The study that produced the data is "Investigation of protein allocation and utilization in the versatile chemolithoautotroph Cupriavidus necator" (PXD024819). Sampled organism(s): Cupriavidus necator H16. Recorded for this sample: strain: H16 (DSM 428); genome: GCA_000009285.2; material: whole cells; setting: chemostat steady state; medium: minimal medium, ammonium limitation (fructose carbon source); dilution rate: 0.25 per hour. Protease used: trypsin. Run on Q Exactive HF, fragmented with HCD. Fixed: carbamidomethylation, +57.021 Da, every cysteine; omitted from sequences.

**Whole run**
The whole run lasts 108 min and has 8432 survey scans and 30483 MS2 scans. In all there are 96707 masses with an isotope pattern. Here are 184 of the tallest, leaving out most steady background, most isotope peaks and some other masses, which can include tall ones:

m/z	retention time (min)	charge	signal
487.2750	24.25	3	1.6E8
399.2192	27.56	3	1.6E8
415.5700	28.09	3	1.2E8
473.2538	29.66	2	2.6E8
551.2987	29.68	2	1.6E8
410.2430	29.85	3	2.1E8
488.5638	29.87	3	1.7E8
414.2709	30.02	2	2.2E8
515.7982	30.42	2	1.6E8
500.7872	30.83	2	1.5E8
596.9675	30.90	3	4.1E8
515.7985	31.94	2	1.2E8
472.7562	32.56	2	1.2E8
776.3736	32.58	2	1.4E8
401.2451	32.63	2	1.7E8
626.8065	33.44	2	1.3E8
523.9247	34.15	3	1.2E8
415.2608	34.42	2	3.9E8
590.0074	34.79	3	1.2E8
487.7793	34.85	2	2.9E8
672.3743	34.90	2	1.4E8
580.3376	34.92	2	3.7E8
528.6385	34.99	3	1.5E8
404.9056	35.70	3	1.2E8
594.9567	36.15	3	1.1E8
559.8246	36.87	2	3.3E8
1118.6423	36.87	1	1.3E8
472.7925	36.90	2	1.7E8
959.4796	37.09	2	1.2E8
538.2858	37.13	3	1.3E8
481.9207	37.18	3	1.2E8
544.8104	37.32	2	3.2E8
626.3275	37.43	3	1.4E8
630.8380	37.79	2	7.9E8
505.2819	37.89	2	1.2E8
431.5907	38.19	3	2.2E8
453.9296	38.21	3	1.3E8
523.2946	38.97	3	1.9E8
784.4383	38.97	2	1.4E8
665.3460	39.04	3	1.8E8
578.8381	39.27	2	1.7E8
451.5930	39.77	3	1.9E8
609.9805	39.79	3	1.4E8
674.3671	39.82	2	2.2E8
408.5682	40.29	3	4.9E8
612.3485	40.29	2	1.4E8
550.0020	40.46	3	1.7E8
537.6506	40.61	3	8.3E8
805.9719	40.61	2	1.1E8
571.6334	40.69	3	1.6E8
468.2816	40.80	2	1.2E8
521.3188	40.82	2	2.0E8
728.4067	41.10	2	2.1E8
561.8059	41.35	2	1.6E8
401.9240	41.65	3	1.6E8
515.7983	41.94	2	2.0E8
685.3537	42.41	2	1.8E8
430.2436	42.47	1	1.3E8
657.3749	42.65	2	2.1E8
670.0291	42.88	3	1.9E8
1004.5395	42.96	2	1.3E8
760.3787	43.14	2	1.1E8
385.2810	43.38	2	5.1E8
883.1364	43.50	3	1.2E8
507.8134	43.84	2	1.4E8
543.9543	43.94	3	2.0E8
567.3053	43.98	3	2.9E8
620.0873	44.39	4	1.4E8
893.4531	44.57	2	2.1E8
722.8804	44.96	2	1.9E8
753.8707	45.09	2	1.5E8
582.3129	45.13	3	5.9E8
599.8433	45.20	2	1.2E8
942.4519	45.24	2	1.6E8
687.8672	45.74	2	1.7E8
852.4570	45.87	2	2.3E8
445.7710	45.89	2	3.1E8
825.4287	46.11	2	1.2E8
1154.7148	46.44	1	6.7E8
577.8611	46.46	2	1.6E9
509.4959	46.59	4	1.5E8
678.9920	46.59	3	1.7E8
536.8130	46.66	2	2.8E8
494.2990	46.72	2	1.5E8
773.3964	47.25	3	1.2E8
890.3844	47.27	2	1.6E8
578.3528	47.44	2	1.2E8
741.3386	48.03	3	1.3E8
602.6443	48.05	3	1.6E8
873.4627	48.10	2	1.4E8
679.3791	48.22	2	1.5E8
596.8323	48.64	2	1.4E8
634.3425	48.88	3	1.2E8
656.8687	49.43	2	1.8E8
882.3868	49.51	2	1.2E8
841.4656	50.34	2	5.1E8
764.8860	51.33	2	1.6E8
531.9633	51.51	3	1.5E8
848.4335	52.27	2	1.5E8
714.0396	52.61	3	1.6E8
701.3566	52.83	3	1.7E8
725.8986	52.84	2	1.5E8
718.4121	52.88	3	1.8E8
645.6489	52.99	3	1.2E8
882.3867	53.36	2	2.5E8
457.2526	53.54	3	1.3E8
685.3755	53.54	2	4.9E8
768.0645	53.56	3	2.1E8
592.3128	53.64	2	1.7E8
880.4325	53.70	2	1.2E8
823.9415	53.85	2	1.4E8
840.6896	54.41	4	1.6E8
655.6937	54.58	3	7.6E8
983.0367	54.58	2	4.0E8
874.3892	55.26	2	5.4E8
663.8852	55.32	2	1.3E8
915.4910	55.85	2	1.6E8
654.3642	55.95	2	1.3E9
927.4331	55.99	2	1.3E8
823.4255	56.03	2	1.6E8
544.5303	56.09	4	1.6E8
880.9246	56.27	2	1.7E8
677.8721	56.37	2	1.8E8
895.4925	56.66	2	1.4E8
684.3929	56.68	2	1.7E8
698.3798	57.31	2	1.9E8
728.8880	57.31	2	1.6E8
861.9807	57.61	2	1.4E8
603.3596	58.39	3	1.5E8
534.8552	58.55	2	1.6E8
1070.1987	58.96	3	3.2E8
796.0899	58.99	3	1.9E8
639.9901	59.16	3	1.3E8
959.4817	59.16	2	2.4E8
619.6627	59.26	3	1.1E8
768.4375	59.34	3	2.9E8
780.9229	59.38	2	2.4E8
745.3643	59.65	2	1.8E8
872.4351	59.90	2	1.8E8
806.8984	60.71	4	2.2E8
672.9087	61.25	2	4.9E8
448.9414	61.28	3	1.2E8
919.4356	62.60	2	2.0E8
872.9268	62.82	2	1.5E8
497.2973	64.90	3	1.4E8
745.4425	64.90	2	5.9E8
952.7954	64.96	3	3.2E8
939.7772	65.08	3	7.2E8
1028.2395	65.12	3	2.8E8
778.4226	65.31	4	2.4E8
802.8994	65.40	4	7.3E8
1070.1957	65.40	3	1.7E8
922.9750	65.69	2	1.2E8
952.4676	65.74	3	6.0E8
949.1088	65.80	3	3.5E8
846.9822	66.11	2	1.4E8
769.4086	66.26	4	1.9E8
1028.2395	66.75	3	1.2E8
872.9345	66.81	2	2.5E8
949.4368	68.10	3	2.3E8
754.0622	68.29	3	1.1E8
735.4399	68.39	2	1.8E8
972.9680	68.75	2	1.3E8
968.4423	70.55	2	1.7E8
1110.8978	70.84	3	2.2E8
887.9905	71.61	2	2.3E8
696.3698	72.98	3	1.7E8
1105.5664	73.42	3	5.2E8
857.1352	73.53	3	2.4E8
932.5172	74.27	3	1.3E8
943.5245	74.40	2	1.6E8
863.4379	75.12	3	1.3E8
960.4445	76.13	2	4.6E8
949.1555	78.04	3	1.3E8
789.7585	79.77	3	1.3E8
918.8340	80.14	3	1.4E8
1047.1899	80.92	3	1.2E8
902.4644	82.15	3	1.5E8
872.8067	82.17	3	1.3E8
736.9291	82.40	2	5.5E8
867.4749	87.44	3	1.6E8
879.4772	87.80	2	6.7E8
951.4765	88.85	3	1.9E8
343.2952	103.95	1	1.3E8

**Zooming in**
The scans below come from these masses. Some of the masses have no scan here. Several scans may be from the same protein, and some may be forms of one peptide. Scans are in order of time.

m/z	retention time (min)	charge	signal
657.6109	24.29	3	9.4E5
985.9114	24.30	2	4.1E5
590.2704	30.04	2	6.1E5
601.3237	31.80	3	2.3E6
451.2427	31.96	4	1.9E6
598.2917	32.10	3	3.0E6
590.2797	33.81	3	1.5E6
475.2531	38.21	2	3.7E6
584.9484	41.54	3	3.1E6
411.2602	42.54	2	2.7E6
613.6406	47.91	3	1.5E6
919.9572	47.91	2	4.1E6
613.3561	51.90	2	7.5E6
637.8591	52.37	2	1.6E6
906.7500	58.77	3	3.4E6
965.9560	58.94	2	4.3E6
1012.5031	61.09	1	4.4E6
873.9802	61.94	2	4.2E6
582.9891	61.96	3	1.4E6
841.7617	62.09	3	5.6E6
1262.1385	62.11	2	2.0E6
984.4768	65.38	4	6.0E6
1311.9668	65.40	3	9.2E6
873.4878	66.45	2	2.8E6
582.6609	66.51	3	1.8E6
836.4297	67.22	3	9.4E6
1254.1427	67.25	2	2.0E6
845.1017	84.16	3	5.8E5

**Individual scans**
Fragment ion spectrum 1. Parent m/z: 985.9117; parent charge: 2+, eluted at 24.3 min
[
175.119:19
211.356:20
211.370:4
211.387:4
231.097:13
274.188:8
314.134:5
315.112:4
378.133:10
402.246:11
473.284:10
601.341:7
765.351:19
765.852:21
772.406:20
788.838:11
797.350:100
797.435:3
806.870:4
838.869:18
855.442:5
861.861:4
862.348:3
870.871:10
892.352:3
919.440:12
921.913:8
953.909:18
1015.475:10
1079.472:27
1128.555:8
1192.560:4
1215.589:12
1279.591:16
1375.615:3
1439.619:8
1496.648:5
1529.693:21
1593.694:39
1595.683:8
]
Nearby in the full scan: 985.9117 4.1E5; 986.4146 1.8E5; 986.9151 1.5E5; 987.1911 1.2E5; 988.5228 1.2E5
What it could be:
1) TEM(+15.99)PGCSLCM(+15.99)GNQAQVR (firm)
Source protein: Aconitate hydratase B (acnB, Q0K3Q9)
Fragment annotation:
ion	m/z
y1	175.119
b2	231.097
y2	274.188
b3-CH4SO	314.134
PGC internal	315.112
b3	378.133
y3	402.246
y4	473.284
y5	601.341
y14-CH4SO++	765.351
y14-CH4SO++ isotope	765.852
y7	772.406
y14-NH3++	788.838
y14++	797.350
y15-CH4SO++	838.869
y8-CH4SO	855.442
y15-H2O++	861.861
y15-NH3++	862.348
y15++	870.871
b8	892.352
y8	919.440
p-CH4SO++	953.909
y9-CH4SO	1015.475
y9	1079.472
y10-CH4SO	1128.555
y10	1192.560
y11-CH4SO	1215.589
y11	1279.591
y12-CH4SO	1375.615
y12	1439.619
y13	1496.648
y14-CH4SO	1529.693
y14	1593.694

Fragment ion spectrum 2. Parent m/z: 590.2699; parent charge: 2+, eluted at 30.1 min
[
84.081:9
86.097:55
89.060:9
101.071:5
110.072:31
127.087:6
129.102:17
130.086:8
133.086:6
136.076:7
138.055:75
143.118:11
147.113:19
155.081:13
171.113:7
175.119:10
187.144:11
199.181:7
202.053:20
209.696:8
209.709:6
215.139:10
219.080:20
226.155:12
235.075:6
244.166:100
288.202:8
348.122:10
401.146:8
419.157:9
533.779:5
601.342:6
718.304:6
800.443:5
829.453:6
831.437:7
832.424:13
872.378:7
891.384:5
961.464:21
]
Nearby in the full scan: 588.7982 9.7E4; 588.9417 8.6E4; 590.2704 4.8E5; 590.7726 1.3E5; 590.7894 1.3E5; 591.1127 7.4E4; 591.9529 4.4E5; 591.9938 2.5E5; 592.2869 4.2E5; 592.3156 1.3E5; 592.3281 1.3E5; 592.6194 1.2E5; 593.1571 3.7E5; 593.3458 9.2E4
What it could be:
1) AM(+15.99)EAW(+31.99)LADPK (good)
Source protein: Aconitate hydratase B (acnB, Q0K3Q9)
Fragment annotation:
ion	m/z
imm(K-NH3)	84.081
imm(L/I)	86.097
y1-H2O	129.102
y1-NH3	130.086
y1	147.113
b2-CH4SO	155.081
b2	219.080
y2-H2O	226.155
y2	244.166
b3	348.122
b4-H2O	401.146
b4	419.157
y7	832.424
b8-CH4SO	872.378
y8	961.464

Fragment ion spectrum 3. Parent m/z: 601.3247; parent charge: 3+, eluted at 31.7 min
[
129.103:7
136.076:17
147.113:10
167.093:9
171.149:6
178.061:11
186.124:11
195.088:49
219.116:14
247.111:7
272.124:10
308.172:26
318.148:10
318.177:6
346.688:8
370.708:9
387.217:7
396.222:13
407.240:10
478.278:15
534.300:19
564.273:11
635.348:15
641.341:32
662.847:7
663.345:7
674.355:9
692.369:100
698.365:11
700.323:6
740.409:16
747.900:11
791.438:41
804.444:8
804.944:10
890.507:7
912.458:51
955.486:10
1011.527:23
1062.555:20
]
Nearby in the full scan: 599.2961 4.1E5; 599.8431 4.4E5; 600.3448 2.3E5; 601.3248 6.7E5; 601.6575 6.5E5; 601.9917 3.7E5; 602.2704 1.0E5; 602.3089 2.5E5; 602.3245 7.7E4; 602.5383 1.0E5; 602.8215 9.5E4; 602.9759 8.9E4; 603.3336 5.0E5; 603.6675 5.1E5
What it could be:
1) GHLVAYVGDVVGTGSSRK (firm)
Source protein: Aconitate hydratase B (acnB, Q0K3Q9)
Fragment annotation:
ion	m/z
y1-H2O	129.103
imm(Y)	136.076
y1	147.113
a2	167.093
b2	195.088
VGD internal	272.124
b3	308.172
y6++	318.177
y7++	346.688
b7++	370.708
y8-H2O++	387.217
y8++	396.222
b4	407.240
b5	478.278
y5	534.300
y6	635.348
b6	641.341
y13++	662.847
b14++	663.345
y7-H2O	674.355
y7	692.369
y14++	698.365
b7	740.409
y15++	747.900
y8	791.438
y16++	804.444
y16++ isotope	804.944
y9	890.507
b9	912.458
b10	1011.527
y11	1062.555

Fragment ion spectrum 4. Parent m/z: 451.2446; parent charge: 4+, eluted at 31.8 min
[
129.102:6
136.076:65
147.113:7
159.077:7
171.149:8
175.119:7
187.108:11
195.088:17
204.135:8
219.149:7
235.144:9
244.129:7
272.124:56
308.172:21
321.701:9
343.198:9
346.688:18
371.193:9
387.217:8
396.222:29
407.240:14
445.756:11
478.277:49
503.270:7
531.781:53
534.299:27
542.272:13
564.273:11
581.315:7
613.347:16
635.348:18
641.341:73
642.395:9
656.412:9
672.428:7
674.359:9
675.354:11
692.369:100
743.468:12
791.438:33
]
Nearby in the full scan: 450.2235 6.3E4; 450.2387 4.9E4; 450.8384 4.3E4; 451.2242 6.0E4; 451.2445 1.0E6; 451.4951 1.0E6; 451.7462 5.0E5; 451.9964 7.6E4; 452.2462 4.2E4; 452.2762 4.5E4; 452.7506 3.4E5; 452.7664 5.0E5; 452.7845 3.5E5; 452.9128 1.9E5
The same neutral mass as scan 3, in a different charge state and at about the same time. Recurring here: that scan's b6, y1, y5, y6, y7, y7++, y8 and y8++.
What it could be:
1) GHLVAYVGDVVGTGSSRK (firm)
Source protein: Aconitate hydratase B (acnB, Q0K3Q9)
Fragment annotation:
ion	m/z
y1-H2O	129.102
imm(Y)	136.076
y1	147.113
GT internal	159.077
b2	195.088
VGD internal	272.124
b3	308.172
y7++	346.688
VGDV internal	371.193
y8-H2O++	387.217
y8++	396.222
b4	407.240
y9++	445.756
b5	478.277
y10++	503.270
y11++	531.781
y5	534.299
y12++	581.315
a6	613.347
y6	635.348
b6	641.341
y7-H2O	674.359
y7	692.369
y8	791.438

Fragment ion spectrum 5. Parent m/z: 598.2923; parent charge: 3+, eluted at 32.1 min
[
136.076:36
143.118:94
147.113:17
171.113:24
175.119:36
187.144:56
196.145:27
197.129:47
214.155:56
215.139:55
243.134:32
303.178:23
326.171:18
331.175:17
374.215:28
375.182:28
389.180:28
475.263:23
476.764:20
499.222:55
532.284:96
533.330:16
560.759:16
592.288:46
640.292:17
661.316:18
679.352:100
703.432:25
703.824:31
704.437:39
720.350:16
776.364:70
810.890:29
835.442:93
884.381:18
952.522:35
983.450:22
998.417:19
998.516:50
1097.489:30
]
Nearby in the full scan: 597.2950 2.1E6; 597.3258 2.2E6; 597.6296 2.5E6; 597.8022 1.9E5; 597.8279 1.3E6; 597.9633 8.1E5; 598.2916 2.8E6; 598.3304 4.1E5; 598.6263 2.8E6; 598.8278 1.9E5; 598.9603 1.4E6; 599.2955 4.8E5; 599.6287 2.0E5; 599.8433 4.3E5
What it could be:
1) QLTEEGHYGVFGTAGAR (firm)
Source protein: Aconitate hydratase B (acnB, Q0K3Q9)
Fragment annotation:
ion	m/z
imm(Y)	136.076
y1	175.119
LT-CO internal	187.144
LT-H2O internal	197.129
a2	214.155
LT internal	215.139
y3	303.178
b3-NH3	326.171
y7-H2O++	331.175
y4	374.215
b7-H2O++	389.180
y5	475.263
b9-H2O++	499.222
y6	532.284
p-H2O+++	592.288
b6-H2O	640.292
y13++	661.316
y7	679.352
y15++	776.364
y9	835.442
b9-NH3	998.417
b10-NH3	1097.489

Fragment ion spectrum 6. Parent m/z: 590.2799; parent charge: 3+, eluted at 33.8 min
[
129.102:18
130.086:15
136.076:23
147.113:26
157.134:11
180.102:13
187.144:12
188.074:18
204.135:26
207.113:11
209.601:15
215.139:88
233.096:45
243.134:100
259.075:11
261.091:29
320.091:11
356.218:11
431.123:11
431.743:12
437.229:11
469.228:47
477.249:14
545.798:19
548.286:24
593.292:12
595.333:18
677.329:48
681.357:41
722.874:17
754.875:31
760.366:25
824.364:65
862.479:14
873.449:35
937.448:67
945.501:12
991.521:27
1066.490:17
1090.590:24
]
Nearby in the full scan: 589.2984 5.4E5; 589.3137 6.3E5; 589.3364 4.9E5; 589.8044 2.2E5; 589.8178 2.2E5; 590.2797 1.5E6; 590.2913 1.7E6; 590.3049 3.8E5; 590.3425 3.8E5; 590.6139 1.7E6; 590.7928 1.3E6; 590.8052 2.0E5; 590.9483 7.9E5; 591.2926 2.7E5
What it could be:
1) MEM(+15.99)GDVVELRPYEGK (firm)
Source protein: Aconitate hydratase B (acnB, Q0K3Q9)
Fragment annotation:
ion	m/z
y1-H2O	129.102
y1-NH3	130.086
imm(Y)	136.076
y1	147.113
y2	204.135
a2	233.096
b2	261.091
M(+15.99)GD internal	320.091
y7++	431.743
y9++	545.798
y5	593.292
y10++	595.333
y12++	681.357
y13-CH4SO++	722.874
y13++	754.875
y7	862.479
y8	991.521
y9	1090.590
Probably co-isolated: LEIM(+15.99)EACGIK (2+), giving b2 243.134, b3 356.218, y4 477.249, y5 548.286, y6 677.329, y7 824.364, y8 937.448, y9 1066.490

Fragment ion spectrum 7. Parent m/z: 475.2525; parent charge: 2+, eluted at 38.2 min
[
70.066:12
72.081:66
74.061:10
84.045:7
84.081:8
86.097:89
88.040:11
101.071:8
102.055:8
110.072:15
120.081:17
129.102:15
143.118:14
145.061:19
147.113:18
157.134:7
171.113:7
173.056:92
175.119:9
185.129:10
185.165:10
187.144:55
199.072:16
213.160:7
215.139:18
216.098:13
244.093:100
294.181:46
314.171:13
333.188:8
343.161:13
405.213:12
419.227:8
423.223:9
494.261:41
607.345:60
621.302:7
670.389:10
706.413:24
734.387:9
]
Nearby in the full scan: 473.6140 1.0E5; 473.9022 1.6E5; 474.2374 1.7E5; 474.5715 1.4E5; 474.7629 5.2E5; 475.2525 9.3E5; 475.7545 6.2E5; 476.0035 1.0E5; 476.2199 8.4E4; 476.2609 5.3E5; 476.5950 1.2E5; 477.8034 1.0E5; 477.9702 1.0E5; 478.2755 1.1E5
What it could be:
1) DGAVIAEFK (firm)
Source protein: Aconitate hydratase B (acnB, Q0K3Q9)
Fragment annotation:
ion	m/z
imm(V)	72.081
imm(E-H2O)	84.045
imm(K-NH3)	84.081
imm(L/I)	86.097
a1	88.040
imm(E)	102.055
imm(F)	120.081
y1-H2O	129.102
AV-CO internal	143.118
a2	145.061
y1	147.113
IA-CO internal	157.134
AV internal	171.113
b2	173.056
IA internal	185.129
VI-CO internal	185.165
VI internal	213.160
a3	216.098
b3	244.093
y2	294.181
IAE internal	314.171
b4	343.161
y3-H2O	405.213
y3	423.223
y4	494.261
y5	607.345
y6	706.413

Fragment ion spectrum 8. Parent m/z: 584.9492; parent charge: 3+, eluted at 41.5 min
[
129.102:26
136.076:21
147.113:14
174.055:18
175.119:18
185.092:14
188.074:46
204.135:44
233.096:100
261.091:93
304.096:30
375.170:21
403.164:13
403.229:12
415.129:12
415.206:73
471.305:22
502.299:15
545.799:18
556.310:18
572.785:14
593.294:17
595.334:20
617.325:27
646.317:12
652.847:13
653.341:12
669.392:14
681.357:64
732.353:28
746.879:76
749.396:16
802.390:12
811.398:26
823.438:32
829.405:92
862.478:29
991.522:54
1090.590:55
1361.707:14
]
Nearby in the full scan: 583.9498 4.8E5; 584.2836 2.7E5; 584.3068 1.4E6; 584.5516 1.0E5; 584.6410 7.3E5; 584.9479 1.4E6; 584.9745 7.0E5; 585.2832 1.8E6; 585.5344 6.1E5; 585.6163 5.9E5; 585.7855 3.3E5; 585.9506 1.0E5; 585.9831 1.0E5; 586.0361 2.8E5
Against scan 6, this peptide measures about 15.99 Da lighter. Recurring here: scan 6's y2, y5, y7, y8, y9, y9++, y10++ and y12++. Shifted by that mass, divided by the ion's charge: scan 6's y13++ to 746.879.
What it could be:
1) MEMGDVVELRPYEGK (firm)
Source protein: Aconitate hydratase B (acnB, Q0K3Q9)
Fragment annotation:
ion	m/z
y1-H2O	129.102
imm(Y)	136.076
y1	147.113
y2	204.135
a2	233.096
b2	261.091
MGD internal	304.096
MGDV internal	403.164
y9++	545.799
y5	593.294
y10++	595.334
y11++	652.847
y12++	681.357
y13++	746.879
y6	749.396
y14-H2O++	802.390
y14++	811.398
y7	862.478
y8	991.522
y9	1090.590
y12	1361.707

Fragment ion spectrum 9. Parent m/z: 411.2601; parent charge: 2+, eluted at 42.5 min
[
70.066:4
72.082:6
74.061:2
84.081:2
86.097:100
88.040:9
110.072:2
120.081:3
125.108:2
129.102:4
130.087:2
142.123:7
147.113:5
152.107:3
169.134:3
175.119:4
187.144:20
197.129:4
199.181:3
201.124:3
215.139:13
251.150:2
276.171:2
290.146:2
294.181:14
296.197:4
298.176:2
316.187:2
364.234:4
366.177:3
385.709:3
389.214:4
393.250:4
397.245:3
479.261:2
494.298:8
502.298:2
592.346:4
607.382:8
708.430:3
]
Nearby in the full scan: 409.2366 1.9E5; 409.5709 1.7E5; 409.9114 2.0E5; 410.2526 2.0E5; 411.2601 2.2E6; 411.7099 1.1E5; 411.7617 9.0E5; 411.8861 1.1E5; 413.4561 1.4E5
What it could be:
1) LTITVFK (firm)
Source protein: Aconitate hydratase B (acnB, Q0K3Q9)
Fragment annotation:
ion	m/z
imm(V)	72.082
imm(T)	74.061
imm(K-NH3)	84.081
imm(L/I)	86.097
imm(F)	120.081
y1-H2O	129.102
y1-NH3	130.087
y1	147.113
a2	187.144
b2-H2O	197.129
TV internal	201.124
b2	215.139
y2-H2O	276.171
y2	294.181
TIT-H2O internal	298.176
TIT internal	316.187
y3	393.250
y4	494.298
y5	607.382
y6	708.430

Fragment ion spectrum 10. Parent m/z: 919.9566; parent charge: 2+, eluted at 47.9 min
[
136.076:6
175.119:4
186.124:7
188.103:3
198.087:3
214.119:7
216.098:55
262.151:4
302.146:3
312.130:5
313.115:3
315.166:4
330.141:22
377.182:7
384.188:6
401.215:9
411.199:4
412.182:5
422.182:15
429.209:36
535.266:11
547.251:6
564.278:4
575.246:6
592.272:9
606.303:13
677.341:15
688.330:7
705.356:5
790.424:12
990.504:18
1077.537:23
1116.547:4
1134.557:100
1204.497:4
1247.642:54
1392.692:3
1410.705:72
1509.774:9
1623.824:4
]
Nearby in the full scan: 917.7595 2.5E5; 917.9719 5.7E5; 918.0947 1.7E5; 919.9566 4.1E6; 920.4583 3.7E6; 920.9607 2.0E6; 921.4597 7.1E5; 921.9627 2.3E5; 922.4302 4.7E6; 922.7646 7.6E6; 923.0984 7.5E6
What it could be:
1) NTNVYLGSAELAAICSR (firm)
Source protein: Aconitate hydratase B (acnB, Q0K3Q9)
Fragment annotation:
ion	m/z
imm(Y)	136.076
y1	175.119
NV-CO internal	186.124
a2	188.103
b2-H2O	198.087
NV internal	214.119
b2	216.098
y2	262.151
a3	302.146
b3-H2O	312.130
b3-NH3	313.115
TNV internal	315.166
b3	330.141
NVY internal	377.182
a4	401.215
b4-H2O	411.199
b4-NH3	412.182
y3	422.182
b4	429.209
y4	535.266
a5	564.278
b5-NH3	575.246
b5	592.272
y5	606.303
y6	677.341
b6-NH3	688.330
b6	705.356
y7	790.424
y9	990.504
y10	1077.537
y11-H2O	1116.547
y11	1134.557
y12	1247.642
y13-H2O	1392.692
y13	1410.705
y14	1509.774
y15	1623.824

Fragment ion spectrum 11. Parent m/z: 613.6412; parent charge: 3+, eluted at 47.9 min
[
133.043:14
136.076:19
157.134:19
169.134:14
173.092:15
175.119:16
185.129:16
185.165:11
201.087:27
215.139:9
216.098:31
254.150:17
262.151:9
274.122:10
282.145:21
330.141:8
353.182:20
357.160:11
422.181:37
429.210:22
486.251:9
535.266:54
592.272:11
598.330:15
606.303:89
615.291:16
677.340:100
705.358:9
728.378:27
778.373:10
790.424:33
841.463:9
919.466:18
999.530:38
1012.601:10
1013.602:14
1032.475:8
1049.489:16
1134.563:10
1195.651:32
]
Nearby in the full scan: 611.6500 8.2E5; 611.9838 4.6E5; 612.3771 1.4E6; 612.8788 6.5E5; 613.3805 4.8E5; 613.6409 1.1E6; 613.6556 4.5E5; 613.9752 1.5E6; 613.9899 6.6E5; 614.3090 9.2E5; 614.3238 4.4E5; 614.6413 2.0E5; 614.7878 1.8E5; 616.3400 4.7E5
Same neutral mass as scan 10, at another charge and at about the same time. Recurring here: that scan's y1, y2, y3, y4, y5, y6, y7 and y11.
What it could be:
1) NTNVYLGSAELAAICSR (firm)
Source protein: Aconitate hydratase B (acnB, Q0K3Q9)
Fragment annotation:
ion	m/z
imm(C(cam))	133.043
imm(Y)	136.076
LA-CO internal	157.134
AE-CO internal	173.092
y1	175.119
LA internal	185.129
AE internal	201.087
b2	216.098
y2	262.151
IC internal	274.122
b3	330.141
y3	422.181
b4	429.210
y4	535.266
b5	592.272
y5	606.303
y6	677.340
b6	705.358
y7	790.424
y8	919.466
b10	1049.489
y11	1134.563

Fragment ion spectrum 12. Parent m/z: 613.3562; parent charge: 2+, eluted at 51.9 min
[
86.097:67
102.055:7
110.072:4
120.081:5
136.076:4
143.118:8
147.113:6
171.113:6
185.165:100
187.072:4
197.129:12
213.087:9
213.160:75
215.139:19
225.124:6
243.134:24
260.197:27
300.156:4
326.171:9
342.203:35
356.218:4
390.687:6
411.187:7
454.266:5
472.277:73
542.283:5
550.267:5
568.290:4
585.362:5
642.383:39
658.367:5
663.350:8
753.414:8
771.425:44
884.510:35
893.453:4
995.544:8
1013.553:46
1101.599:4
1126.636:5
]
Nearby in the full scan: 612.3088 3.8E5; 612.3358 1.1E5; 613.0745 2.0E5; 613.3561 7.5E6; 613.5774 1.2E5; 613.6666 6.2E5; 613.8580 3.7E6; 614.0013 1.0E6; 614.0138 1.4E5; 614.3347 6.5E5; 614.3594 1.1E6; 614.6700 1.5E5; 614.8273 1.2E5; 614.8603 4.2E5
What it could be:
1) VLEIEGLPDLK (firm)
Source protein: Aconitate hydratase B (acnB, Q0K3Q9)
Fragment annotation:
ion	m/z
imm(L/I)	86.097
imm(E)	102.055
GL-CO internal	143.118
y1	147.113
GL internal	171.113
a2	185.165
EG internal	187.072
PD internal	213.087
b2	213.160
LE-CO internal	215.139
LE-H2O internal	225.124
LE internal	243.134
y2	260.197
IEG internal	300.156
LPD internal	326.171
b3	342.203
LEI internal	356.218
y4-H2O	454.266
y4	472.277
y5	585.362
y6	642.383
y7-H2O	753.414
y7	771.425
y8	884.510
y9-H2O	995.544
y9	1013.553
y10	1126.636

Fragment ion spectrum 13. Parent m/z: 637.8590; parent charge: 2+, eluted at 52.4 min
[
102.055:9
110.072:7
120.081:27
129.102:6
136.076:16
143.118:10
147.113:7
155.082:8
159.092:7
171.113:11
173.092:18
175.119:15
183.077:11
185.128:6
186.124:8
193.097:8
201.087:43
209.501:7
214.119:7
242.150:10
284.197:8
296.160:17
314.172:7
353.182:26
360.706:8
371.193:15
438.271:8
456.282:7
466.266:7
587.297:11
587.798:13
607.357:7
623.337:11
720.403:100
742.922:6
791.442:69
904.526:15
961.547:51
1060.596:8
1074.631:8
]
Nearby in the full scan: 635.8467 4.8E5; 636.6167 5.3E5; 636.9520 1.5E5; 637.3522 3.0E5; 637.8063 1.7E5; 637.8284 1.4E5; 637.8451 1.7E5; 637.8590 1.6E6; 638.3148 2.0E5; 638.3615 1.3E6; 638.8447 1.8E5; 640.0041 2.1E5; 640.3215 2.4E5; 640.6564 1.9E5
What it could be:
1) EALGLAPSTLFR (firm)
Source protein: Aconitate hydratase B (acnB, Q0K3Q9)
Fragment annotation:
ion	m/z
a1	102.055
imm(F)	120.081
LG-CO internal	143.118
LG internal	171.113
a2	173.092
y1	175.119
b2-H2O	183.077
AL internal	185.128
b2	201.087
ALG internal	242.150
LGL internal	284.197
b3-H2O	296.160
b3	314.172
b4-H2O	353.182
y6++	360.706
b4	371.193
b5-H2O	466.266
y6	720.403
y7	791.442
y8	904.526
y9	961.547
y10	1074.631

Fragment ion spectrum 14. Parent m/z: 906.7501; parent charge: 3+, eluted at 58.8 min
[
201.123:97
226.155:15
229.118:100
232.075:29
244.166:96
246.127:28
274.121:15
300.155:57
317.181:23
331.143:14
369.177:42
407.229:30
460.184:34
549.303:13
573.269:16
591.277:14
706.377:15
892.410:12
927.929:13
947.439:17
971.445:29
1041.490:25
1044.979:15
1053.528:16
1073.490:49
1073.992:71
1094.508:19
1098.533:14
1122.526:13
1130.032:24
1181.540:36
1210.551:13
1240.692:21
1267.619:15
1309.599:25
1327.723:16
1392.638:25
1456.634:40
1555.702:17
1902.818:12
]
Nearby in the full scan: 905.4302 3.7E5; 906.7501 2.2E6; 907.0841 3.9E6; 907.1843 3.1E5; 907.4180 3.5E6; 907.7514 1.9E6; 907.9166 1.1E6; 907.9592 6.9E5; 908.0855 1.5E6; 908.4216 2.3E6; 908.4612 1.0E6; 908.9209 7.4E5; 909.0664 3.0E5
What it could be:
1) DLACLGFSADLVM(+15.99)QSFCHTAAYPK (firm)
Source protein: Aconitate hydratase B (acnB, Q0K3Q9)
Fragment annotation:
ion	m/z
a2	201.123
y2-H2O	226.155
b2	229.118
AC internal	232.075
y2	244.166
CL-CO internal	246.127
CL internal	274.121
b3	300.155
CLG internal	331.143
y3	407.229
b4	460.184
y5	549.303
b5	573.269
y10++	591.277
y15++	892.410
y16++	927.929
y8	947.439
y17++	971.445
y19-CH4SO++	1041.490
y18++	1044.979
y19++	1073.490
y19++ isotope	1073.992
y9	1094.508
y20++	1130.032
y10	1181.540
y11	1309.599
y12-CH4SO	1392.638
y12	1456.634
y13	1555.702

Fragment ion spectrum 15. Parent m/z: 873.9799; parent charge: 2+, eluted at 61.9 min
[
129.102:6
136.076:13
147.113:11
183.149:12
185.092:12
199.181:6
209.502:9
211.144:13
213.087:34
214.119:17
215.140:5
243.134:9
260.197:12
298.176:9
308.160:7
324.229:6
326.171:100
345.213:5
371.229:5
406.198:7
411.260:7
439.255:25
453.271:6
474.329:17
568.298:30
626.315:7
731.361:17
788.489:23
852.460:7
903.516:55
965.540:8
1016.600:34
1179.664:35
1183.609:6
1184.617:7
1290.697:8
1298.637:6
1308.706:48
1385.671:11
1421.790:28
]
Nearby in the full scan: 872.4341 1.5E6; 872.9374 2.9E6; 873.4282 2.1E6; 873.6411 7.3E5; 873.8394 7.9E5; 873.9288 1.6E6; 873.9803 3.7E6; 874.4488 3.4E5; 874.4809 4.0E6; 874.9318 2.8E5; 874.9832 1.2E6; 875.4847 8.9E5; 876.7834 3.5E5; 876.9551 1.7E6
What it could be:
1) DPIIEYIN(+0.98)SNITLLK (firm)
Source protein: Aconitate hydratase B (acnB, Q0K3Q9)
Fragment annotation:
ion	m/z
y1-H2O	129.102
imm(Y)	136.076
y1	147.113
PI-CO internal	183.149
a2	185.092
PI internal	211.144
b2	213.087
IT internal	215.140
IE internal	243.134
y2	260.197
a3	298.176
b3-H2O	308.160
PII internal	324.229
b3	326.171
IEY internal	406.198
a4	411.260
b4	439.255
PIIE internal	453.271
y4	474.329
b5	568.298
b6	731.361
y7	788.489
y8	903.516
y9	1016.600
y10	1179.664
y11-H2O	1290.697
y11	1308.706
y12	1421.790

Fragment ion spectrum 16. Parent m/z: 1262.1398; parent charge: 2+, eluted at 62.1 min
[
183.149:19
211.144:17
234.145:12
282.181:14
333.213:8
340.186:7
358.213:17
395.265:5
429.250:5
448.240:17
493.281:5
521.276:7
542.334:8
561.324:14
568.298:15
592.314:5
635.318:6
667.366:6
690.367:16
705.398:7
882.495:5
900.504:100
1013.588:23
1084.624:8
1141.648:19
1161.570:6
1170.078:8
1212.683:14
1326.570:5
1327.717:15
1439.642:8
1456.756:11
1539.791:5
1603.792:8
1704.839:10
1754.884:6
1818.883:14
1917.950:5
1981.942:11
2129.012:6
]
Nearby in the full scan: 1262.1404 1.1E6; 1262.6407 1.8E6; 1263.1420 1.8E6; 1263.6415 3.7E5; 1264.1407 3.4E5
What it could be:
1) IAPIFYNTM(+15.99)EDAGALPIELDVSK (firm)
Source protein: Aconitate hydratase B (acnB, Q0K3Q9)
Fragment annotation:
ion	m/z
PI-CO internal	183.149
PI internal	211.144
y2	234.145
b3	282.181
y3	333.213
PIE internal	340.186
PIF internal	358.213
b4	395.265
APIF internal	429.250
y4	448.240
PIFY internal	521.276
b5	542.334
y5	561.324
PIELD internal	568.298
PIFYN internal	635.318
PIELDV internal	667.366
y6	690.367
b6	705.398
y8-H2O	882.495
y8	900.504
y9	1013.588
y10	1084.624
y11	1141.648
y21-NH3++	1161.570
y21++	1170.078
y12	1212.683
y13	1327.717
b13	1439.642
y14	1456.756
y15-CH4SO	1539.791
y15	1603.792
y16	1704.839
y17-CH4SO	1754.884
y17	1818.883
y18-CH4SO	1917.950
y18	1981.942
y19	2129.012

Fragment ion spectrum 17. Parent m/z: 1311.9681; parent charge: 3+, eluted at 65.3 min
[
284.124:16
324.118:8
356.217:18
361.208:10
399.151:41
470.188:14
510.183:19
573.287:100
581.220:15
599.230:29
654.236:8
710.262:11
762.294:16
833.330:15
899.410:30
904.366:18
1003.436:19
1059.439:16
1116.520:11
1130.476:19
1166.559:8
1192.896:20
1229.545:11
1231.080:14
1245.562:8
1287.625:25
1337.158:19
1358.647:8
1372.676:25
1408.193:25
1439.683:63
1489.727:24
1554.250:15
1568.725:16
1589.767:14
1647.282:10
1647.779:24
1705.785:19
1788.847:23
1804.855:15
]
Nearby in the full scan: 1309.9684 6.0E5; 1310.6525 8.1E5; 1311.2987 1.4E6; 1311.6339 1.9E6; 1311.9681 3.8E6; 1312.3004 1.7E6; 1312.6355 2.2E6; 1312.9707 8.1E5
What it could be:
1) LLEPDADAEYAAVIEIDLADVHEPIVACPNDPDDVK via the M+2 peak (firm)
Source protein: Aconitate hydratase B (acnB, Q0K3Q9)
Fragment annotation:
ion	m/z
PDA internal	284.124
b3	356.217
y3	361.208
PDAD internal	399.151
PDADA internal	470.188
y5	573.287
PDADAE internal	599.230
PNDPDD internal	654.236
y8	899.410
y9	1059.439
y10	1130.476
y21++	1166.559
y33+++	1192.896
y11	1229.545
y22++	1231.080
y23++	1287.625
y24++	1337.158
b13	1358.647
y25++	1372.676
y26++	1408.193
y13	1439.683
y27++	1489.727
y28++	1554.250
y14	1568.725
y29++	1589.767
y30++	1647.282
y30++ isotope	1647.779
y15	1705.785
y33++	1788.847
y16	1804.855

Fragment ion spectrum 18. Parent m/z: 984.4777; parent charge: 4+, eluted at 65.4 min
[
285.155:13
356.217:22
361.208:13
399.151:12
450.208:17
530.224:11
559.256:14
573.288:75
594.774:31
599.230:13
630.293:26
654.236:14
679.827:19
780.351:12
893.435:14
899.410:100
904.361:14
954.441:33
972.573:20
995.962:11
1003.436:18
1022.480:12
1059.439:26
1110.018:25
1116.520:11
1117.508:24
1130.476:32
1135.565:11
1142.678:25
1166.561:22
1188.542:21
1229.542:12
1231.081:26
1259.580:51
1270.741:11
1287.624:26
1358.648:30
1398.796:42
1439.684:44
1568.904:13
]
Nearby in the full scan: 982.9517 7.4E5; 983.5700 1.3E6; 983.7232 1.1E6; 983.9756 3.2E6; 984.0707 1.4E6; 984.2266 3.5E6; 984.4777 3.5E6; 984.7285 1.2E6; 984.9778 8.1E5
What it could be:
1) LLEPDADAEYAAVIEIDLADVHEPIVACPNDPDDVK via the M+3 peak (good)
Source protein: Aconitate hydratase B (acnB, Q0K3Q9)
Fragment annotation:
ion	m/z
b3	356.217
y3	361.208
PDAD internal	399.151
y8++	450.208
y9++	530.224
y5	573.288
PDADAE internal	599.230
PNDPDD internal	654.236
y8	899.410
b9	954.441
y18++	995.962
y9	1059.439
y20++	1110.018
b10	1117.508
y10	1130.476
y21++	1166.561
b11	1188.542
y11	1229.542
y22++	1231.081
b12	1259.580
y23++	1287.624
b13	1358.648
y13	1439.684

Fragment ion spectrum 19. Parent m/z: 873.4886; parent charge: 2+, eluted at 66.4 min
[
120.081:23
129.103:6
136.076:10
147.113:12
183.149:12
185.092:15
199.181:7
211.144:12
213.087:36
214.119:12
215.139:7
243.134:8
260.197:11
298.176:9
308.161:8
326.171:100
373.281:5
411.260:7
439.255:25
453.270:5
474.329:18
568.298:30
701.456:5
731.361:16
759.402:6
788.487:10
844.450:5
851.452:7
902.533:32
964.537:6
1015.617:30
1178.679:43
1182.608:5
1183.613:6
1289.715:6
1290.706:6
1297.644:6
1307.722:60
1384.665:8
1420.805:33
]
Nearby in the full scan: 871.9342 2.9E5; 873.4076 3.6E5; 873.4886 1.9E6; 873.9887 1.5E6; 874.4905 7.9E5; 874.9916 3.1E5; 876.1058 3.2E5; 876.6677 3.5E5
Relative to scan 15, the neutral mass is about 0.98 Da lighter. Shared peaks include that scan's b3, b4, b5, b6, y1, y2, y4 and y7. Shifted by that mass: scan 15's y8 to 902.533, y9 to 1015.617, y10 to 1178.679, y11 to 1307.722, y12 to 1420.805.
What it could be:
1) DPIIEYINSNITLLK (firm)
Source protein: Aconitate hydratase B (acnB, Q0K3Q9)
Fragment annotation:
ion	m/z
y1-H2O	129.103
imm(Y)	136.076
y1	147.113
PI-CO internal	183.149
a2	185.092
PI internal	211.144
b2	213.087
IT internal	215.139
IE internal	243.134
y2	260.197
a3	298.176
b3-H2O	308.161
b3	326.171
y3	373.281
a4	411.260
b4	439.255
PIIE internal	453.270
y4	474.329
b5	568.298
y6	701.456
b6	731.361
y7	788.487
b7	844.450
y8	902.533
y9	1015.617
y10	1178.679
y11-H2O	1289.715
y11-NH3	1290.706
y11	1307.722
y12	1420.805

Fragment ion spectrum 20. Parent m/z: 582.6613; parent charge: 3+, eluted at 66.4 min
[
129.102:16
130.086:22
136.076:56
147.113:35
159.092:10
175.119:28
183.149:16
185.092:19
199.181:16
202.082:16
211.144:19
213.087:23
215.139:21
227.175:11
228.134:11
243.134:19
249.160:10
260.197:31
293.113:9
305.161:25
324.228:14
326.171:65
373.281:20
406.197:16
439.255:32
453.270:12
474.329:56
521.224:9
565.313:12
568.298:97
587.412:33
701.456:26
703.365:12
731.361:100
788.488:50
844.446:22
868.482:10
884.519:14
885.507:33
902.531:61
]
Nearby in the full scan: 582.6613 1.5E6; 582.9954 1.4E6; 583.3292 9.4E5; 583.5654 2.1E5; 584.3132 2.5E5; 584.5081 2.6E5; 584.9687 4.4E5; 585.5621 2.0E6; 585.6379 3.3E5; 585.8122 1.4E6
The same neutral mass as scan 19, in a different charge state and at about the same time. The peaks in common include scan 19's b7, y1, y2, y3, y4, y6, y7 and y8.
What it could be:
1) DPIIEYINSNITLLK (firm)
Source protein: Aconitate hydratase B (acnB, Q0K3Q9)
Fragment annotation:
ion	m/z
y1-H2O	129.102
y1-NH3	130.086
imm(Y)	136.076
y1	147.113
PI-CO internal	183.149
a2	185.092
II-CO internal	199.181
NS internal	202.082
PI internal	211.144
b2	213.087
IT internal	215.139
II internal	227.175
IN internal	228.134
IE internal	243.134
y2	260.197
EY internal	293.113
PII internal	324.228
b3	326.171
y3	373.281
IEY internal	406.197
b4	439.255
PIIE internal	453.270
y4	474.329
b5	568.298
y5	587.412
y6	701.456
a6	703.365
b6	731.361
y7	788.488
b7	844.446
y8-H2O	884.519
y8-NH3	885.507
y8	902.531

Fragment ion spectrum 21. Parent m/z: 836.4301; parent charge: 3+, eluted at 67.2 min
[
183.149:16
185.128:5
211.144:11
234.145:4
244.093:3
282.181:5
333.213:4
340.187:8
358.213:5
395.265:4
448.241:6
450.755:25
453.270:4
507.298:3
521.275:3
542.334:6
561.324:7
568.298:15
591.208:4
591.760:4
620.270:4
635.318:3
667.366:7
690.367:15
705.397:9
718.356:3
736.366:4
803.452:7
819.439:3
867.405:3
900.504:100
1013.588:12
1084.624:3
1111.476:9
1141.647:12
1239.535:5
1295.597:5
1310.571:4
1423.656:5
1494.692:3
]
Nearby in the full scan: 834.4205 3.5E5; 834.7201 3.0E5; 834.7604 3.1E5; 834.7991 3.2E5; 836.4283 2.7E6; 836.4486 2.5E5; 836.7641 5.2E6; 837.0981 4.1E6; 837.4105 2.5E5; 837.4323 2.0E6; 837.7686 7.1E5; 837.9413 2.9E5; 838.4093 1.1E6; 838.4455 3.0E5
Against scan 16, this peptide measures about 16.00 Da lighter. The peaks in common include scan 16's y3, y4, y5, y6, y8, y9, y10 and y11. Moved by the same mass: scan 16's b13 to 1423.656.
What it could be:
1) IAPIFYNTMEDAGALPIELDVSK (firm)
Source protein: Aconitate hydratase B (acnB, Q0K3Q9)
Fragment annotation:
ion	m/z
PI-CO internal	183.149
b2	185.128
PI internal	211.144
y2	234.145
DAG internal	244.093
b3	282.181
y3	333.213
PIE internal	340.187
PIF internal	358.213
b4	395.265
y4	448.241
y8++	450.755
LPIE internal	453.270
y9++	507.298
PIFY internal	521.275
b5	542.334
y5	561.324
PIELD internal	568.298
PIFYN internal	635.318
PIELDV internal	667.366
y6	690.367
b6	705.397
PIFYNT internal	736.366
y7	803.452
b7	819.439
y8	900.504
y9	1013.588
y10	1084.624
y11	1141.647
b11	1295.597
b13	1423.656
b14	1494.692

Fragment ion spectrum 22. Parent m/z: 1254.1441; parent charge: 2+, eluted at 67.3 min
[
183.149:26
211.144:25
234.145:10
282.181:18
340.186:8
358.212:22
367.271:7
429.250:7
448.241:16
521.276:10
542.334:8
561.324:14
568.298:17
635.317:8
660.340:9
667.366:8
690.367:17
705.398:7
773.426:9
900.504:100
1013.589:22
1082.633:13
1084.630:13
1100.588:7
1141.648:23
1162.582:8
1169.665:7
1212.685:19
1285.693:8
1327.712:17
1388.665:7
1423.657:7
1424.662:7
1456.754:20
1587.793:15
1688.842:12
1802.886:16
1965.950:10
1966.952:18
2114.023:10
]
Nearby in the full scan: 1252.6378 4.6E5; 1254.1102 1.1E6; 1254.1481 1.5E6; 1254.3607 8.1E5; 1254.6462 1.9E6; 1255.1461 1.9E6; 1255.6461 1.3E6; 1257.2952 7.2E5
Same neutral mass as scan 21, at another charge and at about the same time. Recurring here: that scan's y2, y4, y5, y6, y8, y9, y10 and y11.
What it could be:
1) IAPIFYNTMEDAGALPIELDVSK (firm)
Source protein: Aconitate hydratase B (acnB, Q0K3Q9)
Fragment annotation:
ion	m/z
PI-CO internal	183.149
PI internal	211.144
y2	234.145
b3	282.181
PIE internal	340.186
PIF internal	358.212
APIF internal	429.250
y4	448.241
PIFY internal	521.276
b5	542.334
y5	561.324
PIELD internal	568.298
PIFYN internal	635.317
PIELDV internal	667.366
y6	690.367
b6	705.398
y8	900.504
y9	1013.589
y10	1084.630
y11	1141.648
y12	1212.685
y13	1327.712
b13	1423.657
b13 isotope	1424.662
y14	1456.754
y15	1587.793
y16	1688.842
y17	1802.886
y18	1965.950
y18 isotope	1966.952

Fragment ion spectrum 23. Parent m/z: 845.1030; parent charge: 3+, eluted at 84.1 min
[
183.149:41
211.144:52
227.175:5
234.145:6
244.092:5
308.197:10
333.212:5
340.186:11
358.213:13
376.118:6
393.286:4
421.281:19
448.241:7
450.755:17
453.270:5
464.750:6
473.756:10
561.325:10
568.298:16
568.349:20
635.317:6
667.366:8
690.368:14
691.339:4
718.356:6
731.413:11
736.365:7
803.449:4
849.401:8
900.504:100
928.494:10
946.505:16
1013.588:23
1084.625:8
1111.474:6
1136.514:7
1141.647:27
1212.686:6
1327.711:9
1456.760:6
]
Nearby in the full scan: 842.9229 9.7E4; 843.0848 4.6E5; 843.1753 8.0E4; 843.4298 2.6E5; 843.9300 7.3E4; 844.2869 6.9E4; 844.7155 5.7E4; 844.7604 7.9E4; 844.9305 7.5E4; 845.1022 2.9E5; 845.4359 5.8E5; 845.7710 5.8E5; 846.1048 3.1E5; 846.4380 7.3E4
Relative to scan 22, this peptide measures about 26.01 Da heavier. The peaks in common include that scan's y6, y8, y9, y10, y11, y12, y13 and y14. Moved by the same mass: scan 22's b3 to 308.197, b5 to 568.349, b6 to 731.413.
What it could be:
1) (+26.02)-IAPIFYNTMEDAGALPIELDVSK (good)
Source protein: Aconitate hydratase B (acnB, Q0K3Q9)
Fragment annotation:
ion	m/z
a2	183.149
b2	211.144
y2	234.145
DAG internal	244.092
b3	308.197
y3	333.212
PIE internal	340.186
PIF internal	358.213
MED internal	376.118
a4	393.286
b4	421.281
y4	448.241
y8++	450.755
LPIE internal	453.270
y5	561.325
PIELD internal	568.298
b5	568.349
PIFYN internal	635.317
PIELDV internal	667.366
y6	690.368
b6	731.413
PIFYNT internal	736.365
y7	803.449
y8	900.504
b8-H2O	928.494
b8	946.505
y9	1013.588
y10	1084.625
y11	1141.647
y12	1212.686
y13	1327.711
y14	1456.760

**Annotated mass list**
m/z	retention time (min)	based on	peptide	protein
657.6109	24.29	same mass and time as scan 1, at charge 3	TEM(+15.99)PGCSLCM(+15.99)GNQAQVR	acnB
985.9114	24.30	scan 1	TEM(+15.99)PGCSLCM(+15.99)GNQAQVR	acnB
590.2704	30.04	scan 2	AM(+15.99)EAW(+31.99)LADPK	acnB
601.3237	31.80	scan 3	GHLVAYVGDVVGTGSSRK	acnB
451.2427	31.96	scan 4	GHLVAYVGDVVGTGSSRK	acnB
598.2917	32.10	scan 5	QLTEEGHYGVFGTAGAR	acnB
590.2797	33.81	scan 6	MEM(+15.99)GDVVELRPYEGK	acnB
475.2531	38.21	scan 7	DGAVIAEFK	acnB
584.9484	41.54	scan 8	MEMGDVVELRPYEGK	acnB
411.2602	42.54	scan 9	LTITVFK	acnB
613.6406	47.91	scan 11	NTNVYLGSAELAAICSR	acnB
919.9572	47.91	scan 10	NTNVYLGSAELAAICSR	acnB
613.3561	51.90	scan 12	VLEIEGLPDLK	acnB
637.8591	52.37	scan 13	EALGLAPSTLFR	acnB
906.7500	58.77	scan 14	DLACLGFSADLVM(+15.99)QSFCHTAAYPK	acnB
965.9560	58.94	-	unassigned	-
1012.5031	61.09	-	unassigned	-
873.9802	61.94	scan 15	DPIIEYIN(+0.98)SNITLLK	acnB
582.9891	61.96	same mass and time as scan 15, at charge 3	DPIIEYIN(+0.98)SNITLLK	acnB
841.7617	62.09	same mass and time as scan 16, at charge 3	IAPIFYNTM(+15.99)EDAGALPIELDVSK	acnB
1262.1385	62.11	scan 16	IAPIFYNTM(+15.99)EDAGALPIELDVSK	acnB
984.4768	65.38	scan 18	LLEPDADAEYAAVIEIDLADVHEPIVACPNDPDDVK via the M+3 peak	acnB
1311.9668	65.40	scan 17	LLEPDADAEYAAVIEIDLADVHEPIVACPNDPDDVK via the M+2 peak	acnB
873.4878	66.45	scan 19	DPIIEYINSNITLLK	acnB
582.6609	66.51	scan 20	DPIIEYINSNITLLK	acnB
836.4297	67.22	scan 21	IAPIFYNTMEDAGALPIELDVSK	acnB
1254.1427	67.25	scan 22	IAPIFYNTMEDAGALPIELDVSK	acnB
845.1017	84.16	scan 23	(+26.02)-IAPIFYNTMEDAGALPIELDVSK	acnB

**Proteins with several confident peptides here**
- Scans 1, 2, 3, 4, 5, 6, 7, 8, 9, 10, 11, 12, 13, 14, 15, 16, 17, 18, 19, 20, 21, 22 and 23: 14 peptides of Aconitate hydratase B (acnB, Q0K3Q9). These scans cover residues 166-172, 232-249, 280-317, 321-329, 359-370, 430-453, 581-591, 617-631, 650-695, 749-782 and 802-818 of its 863 residues.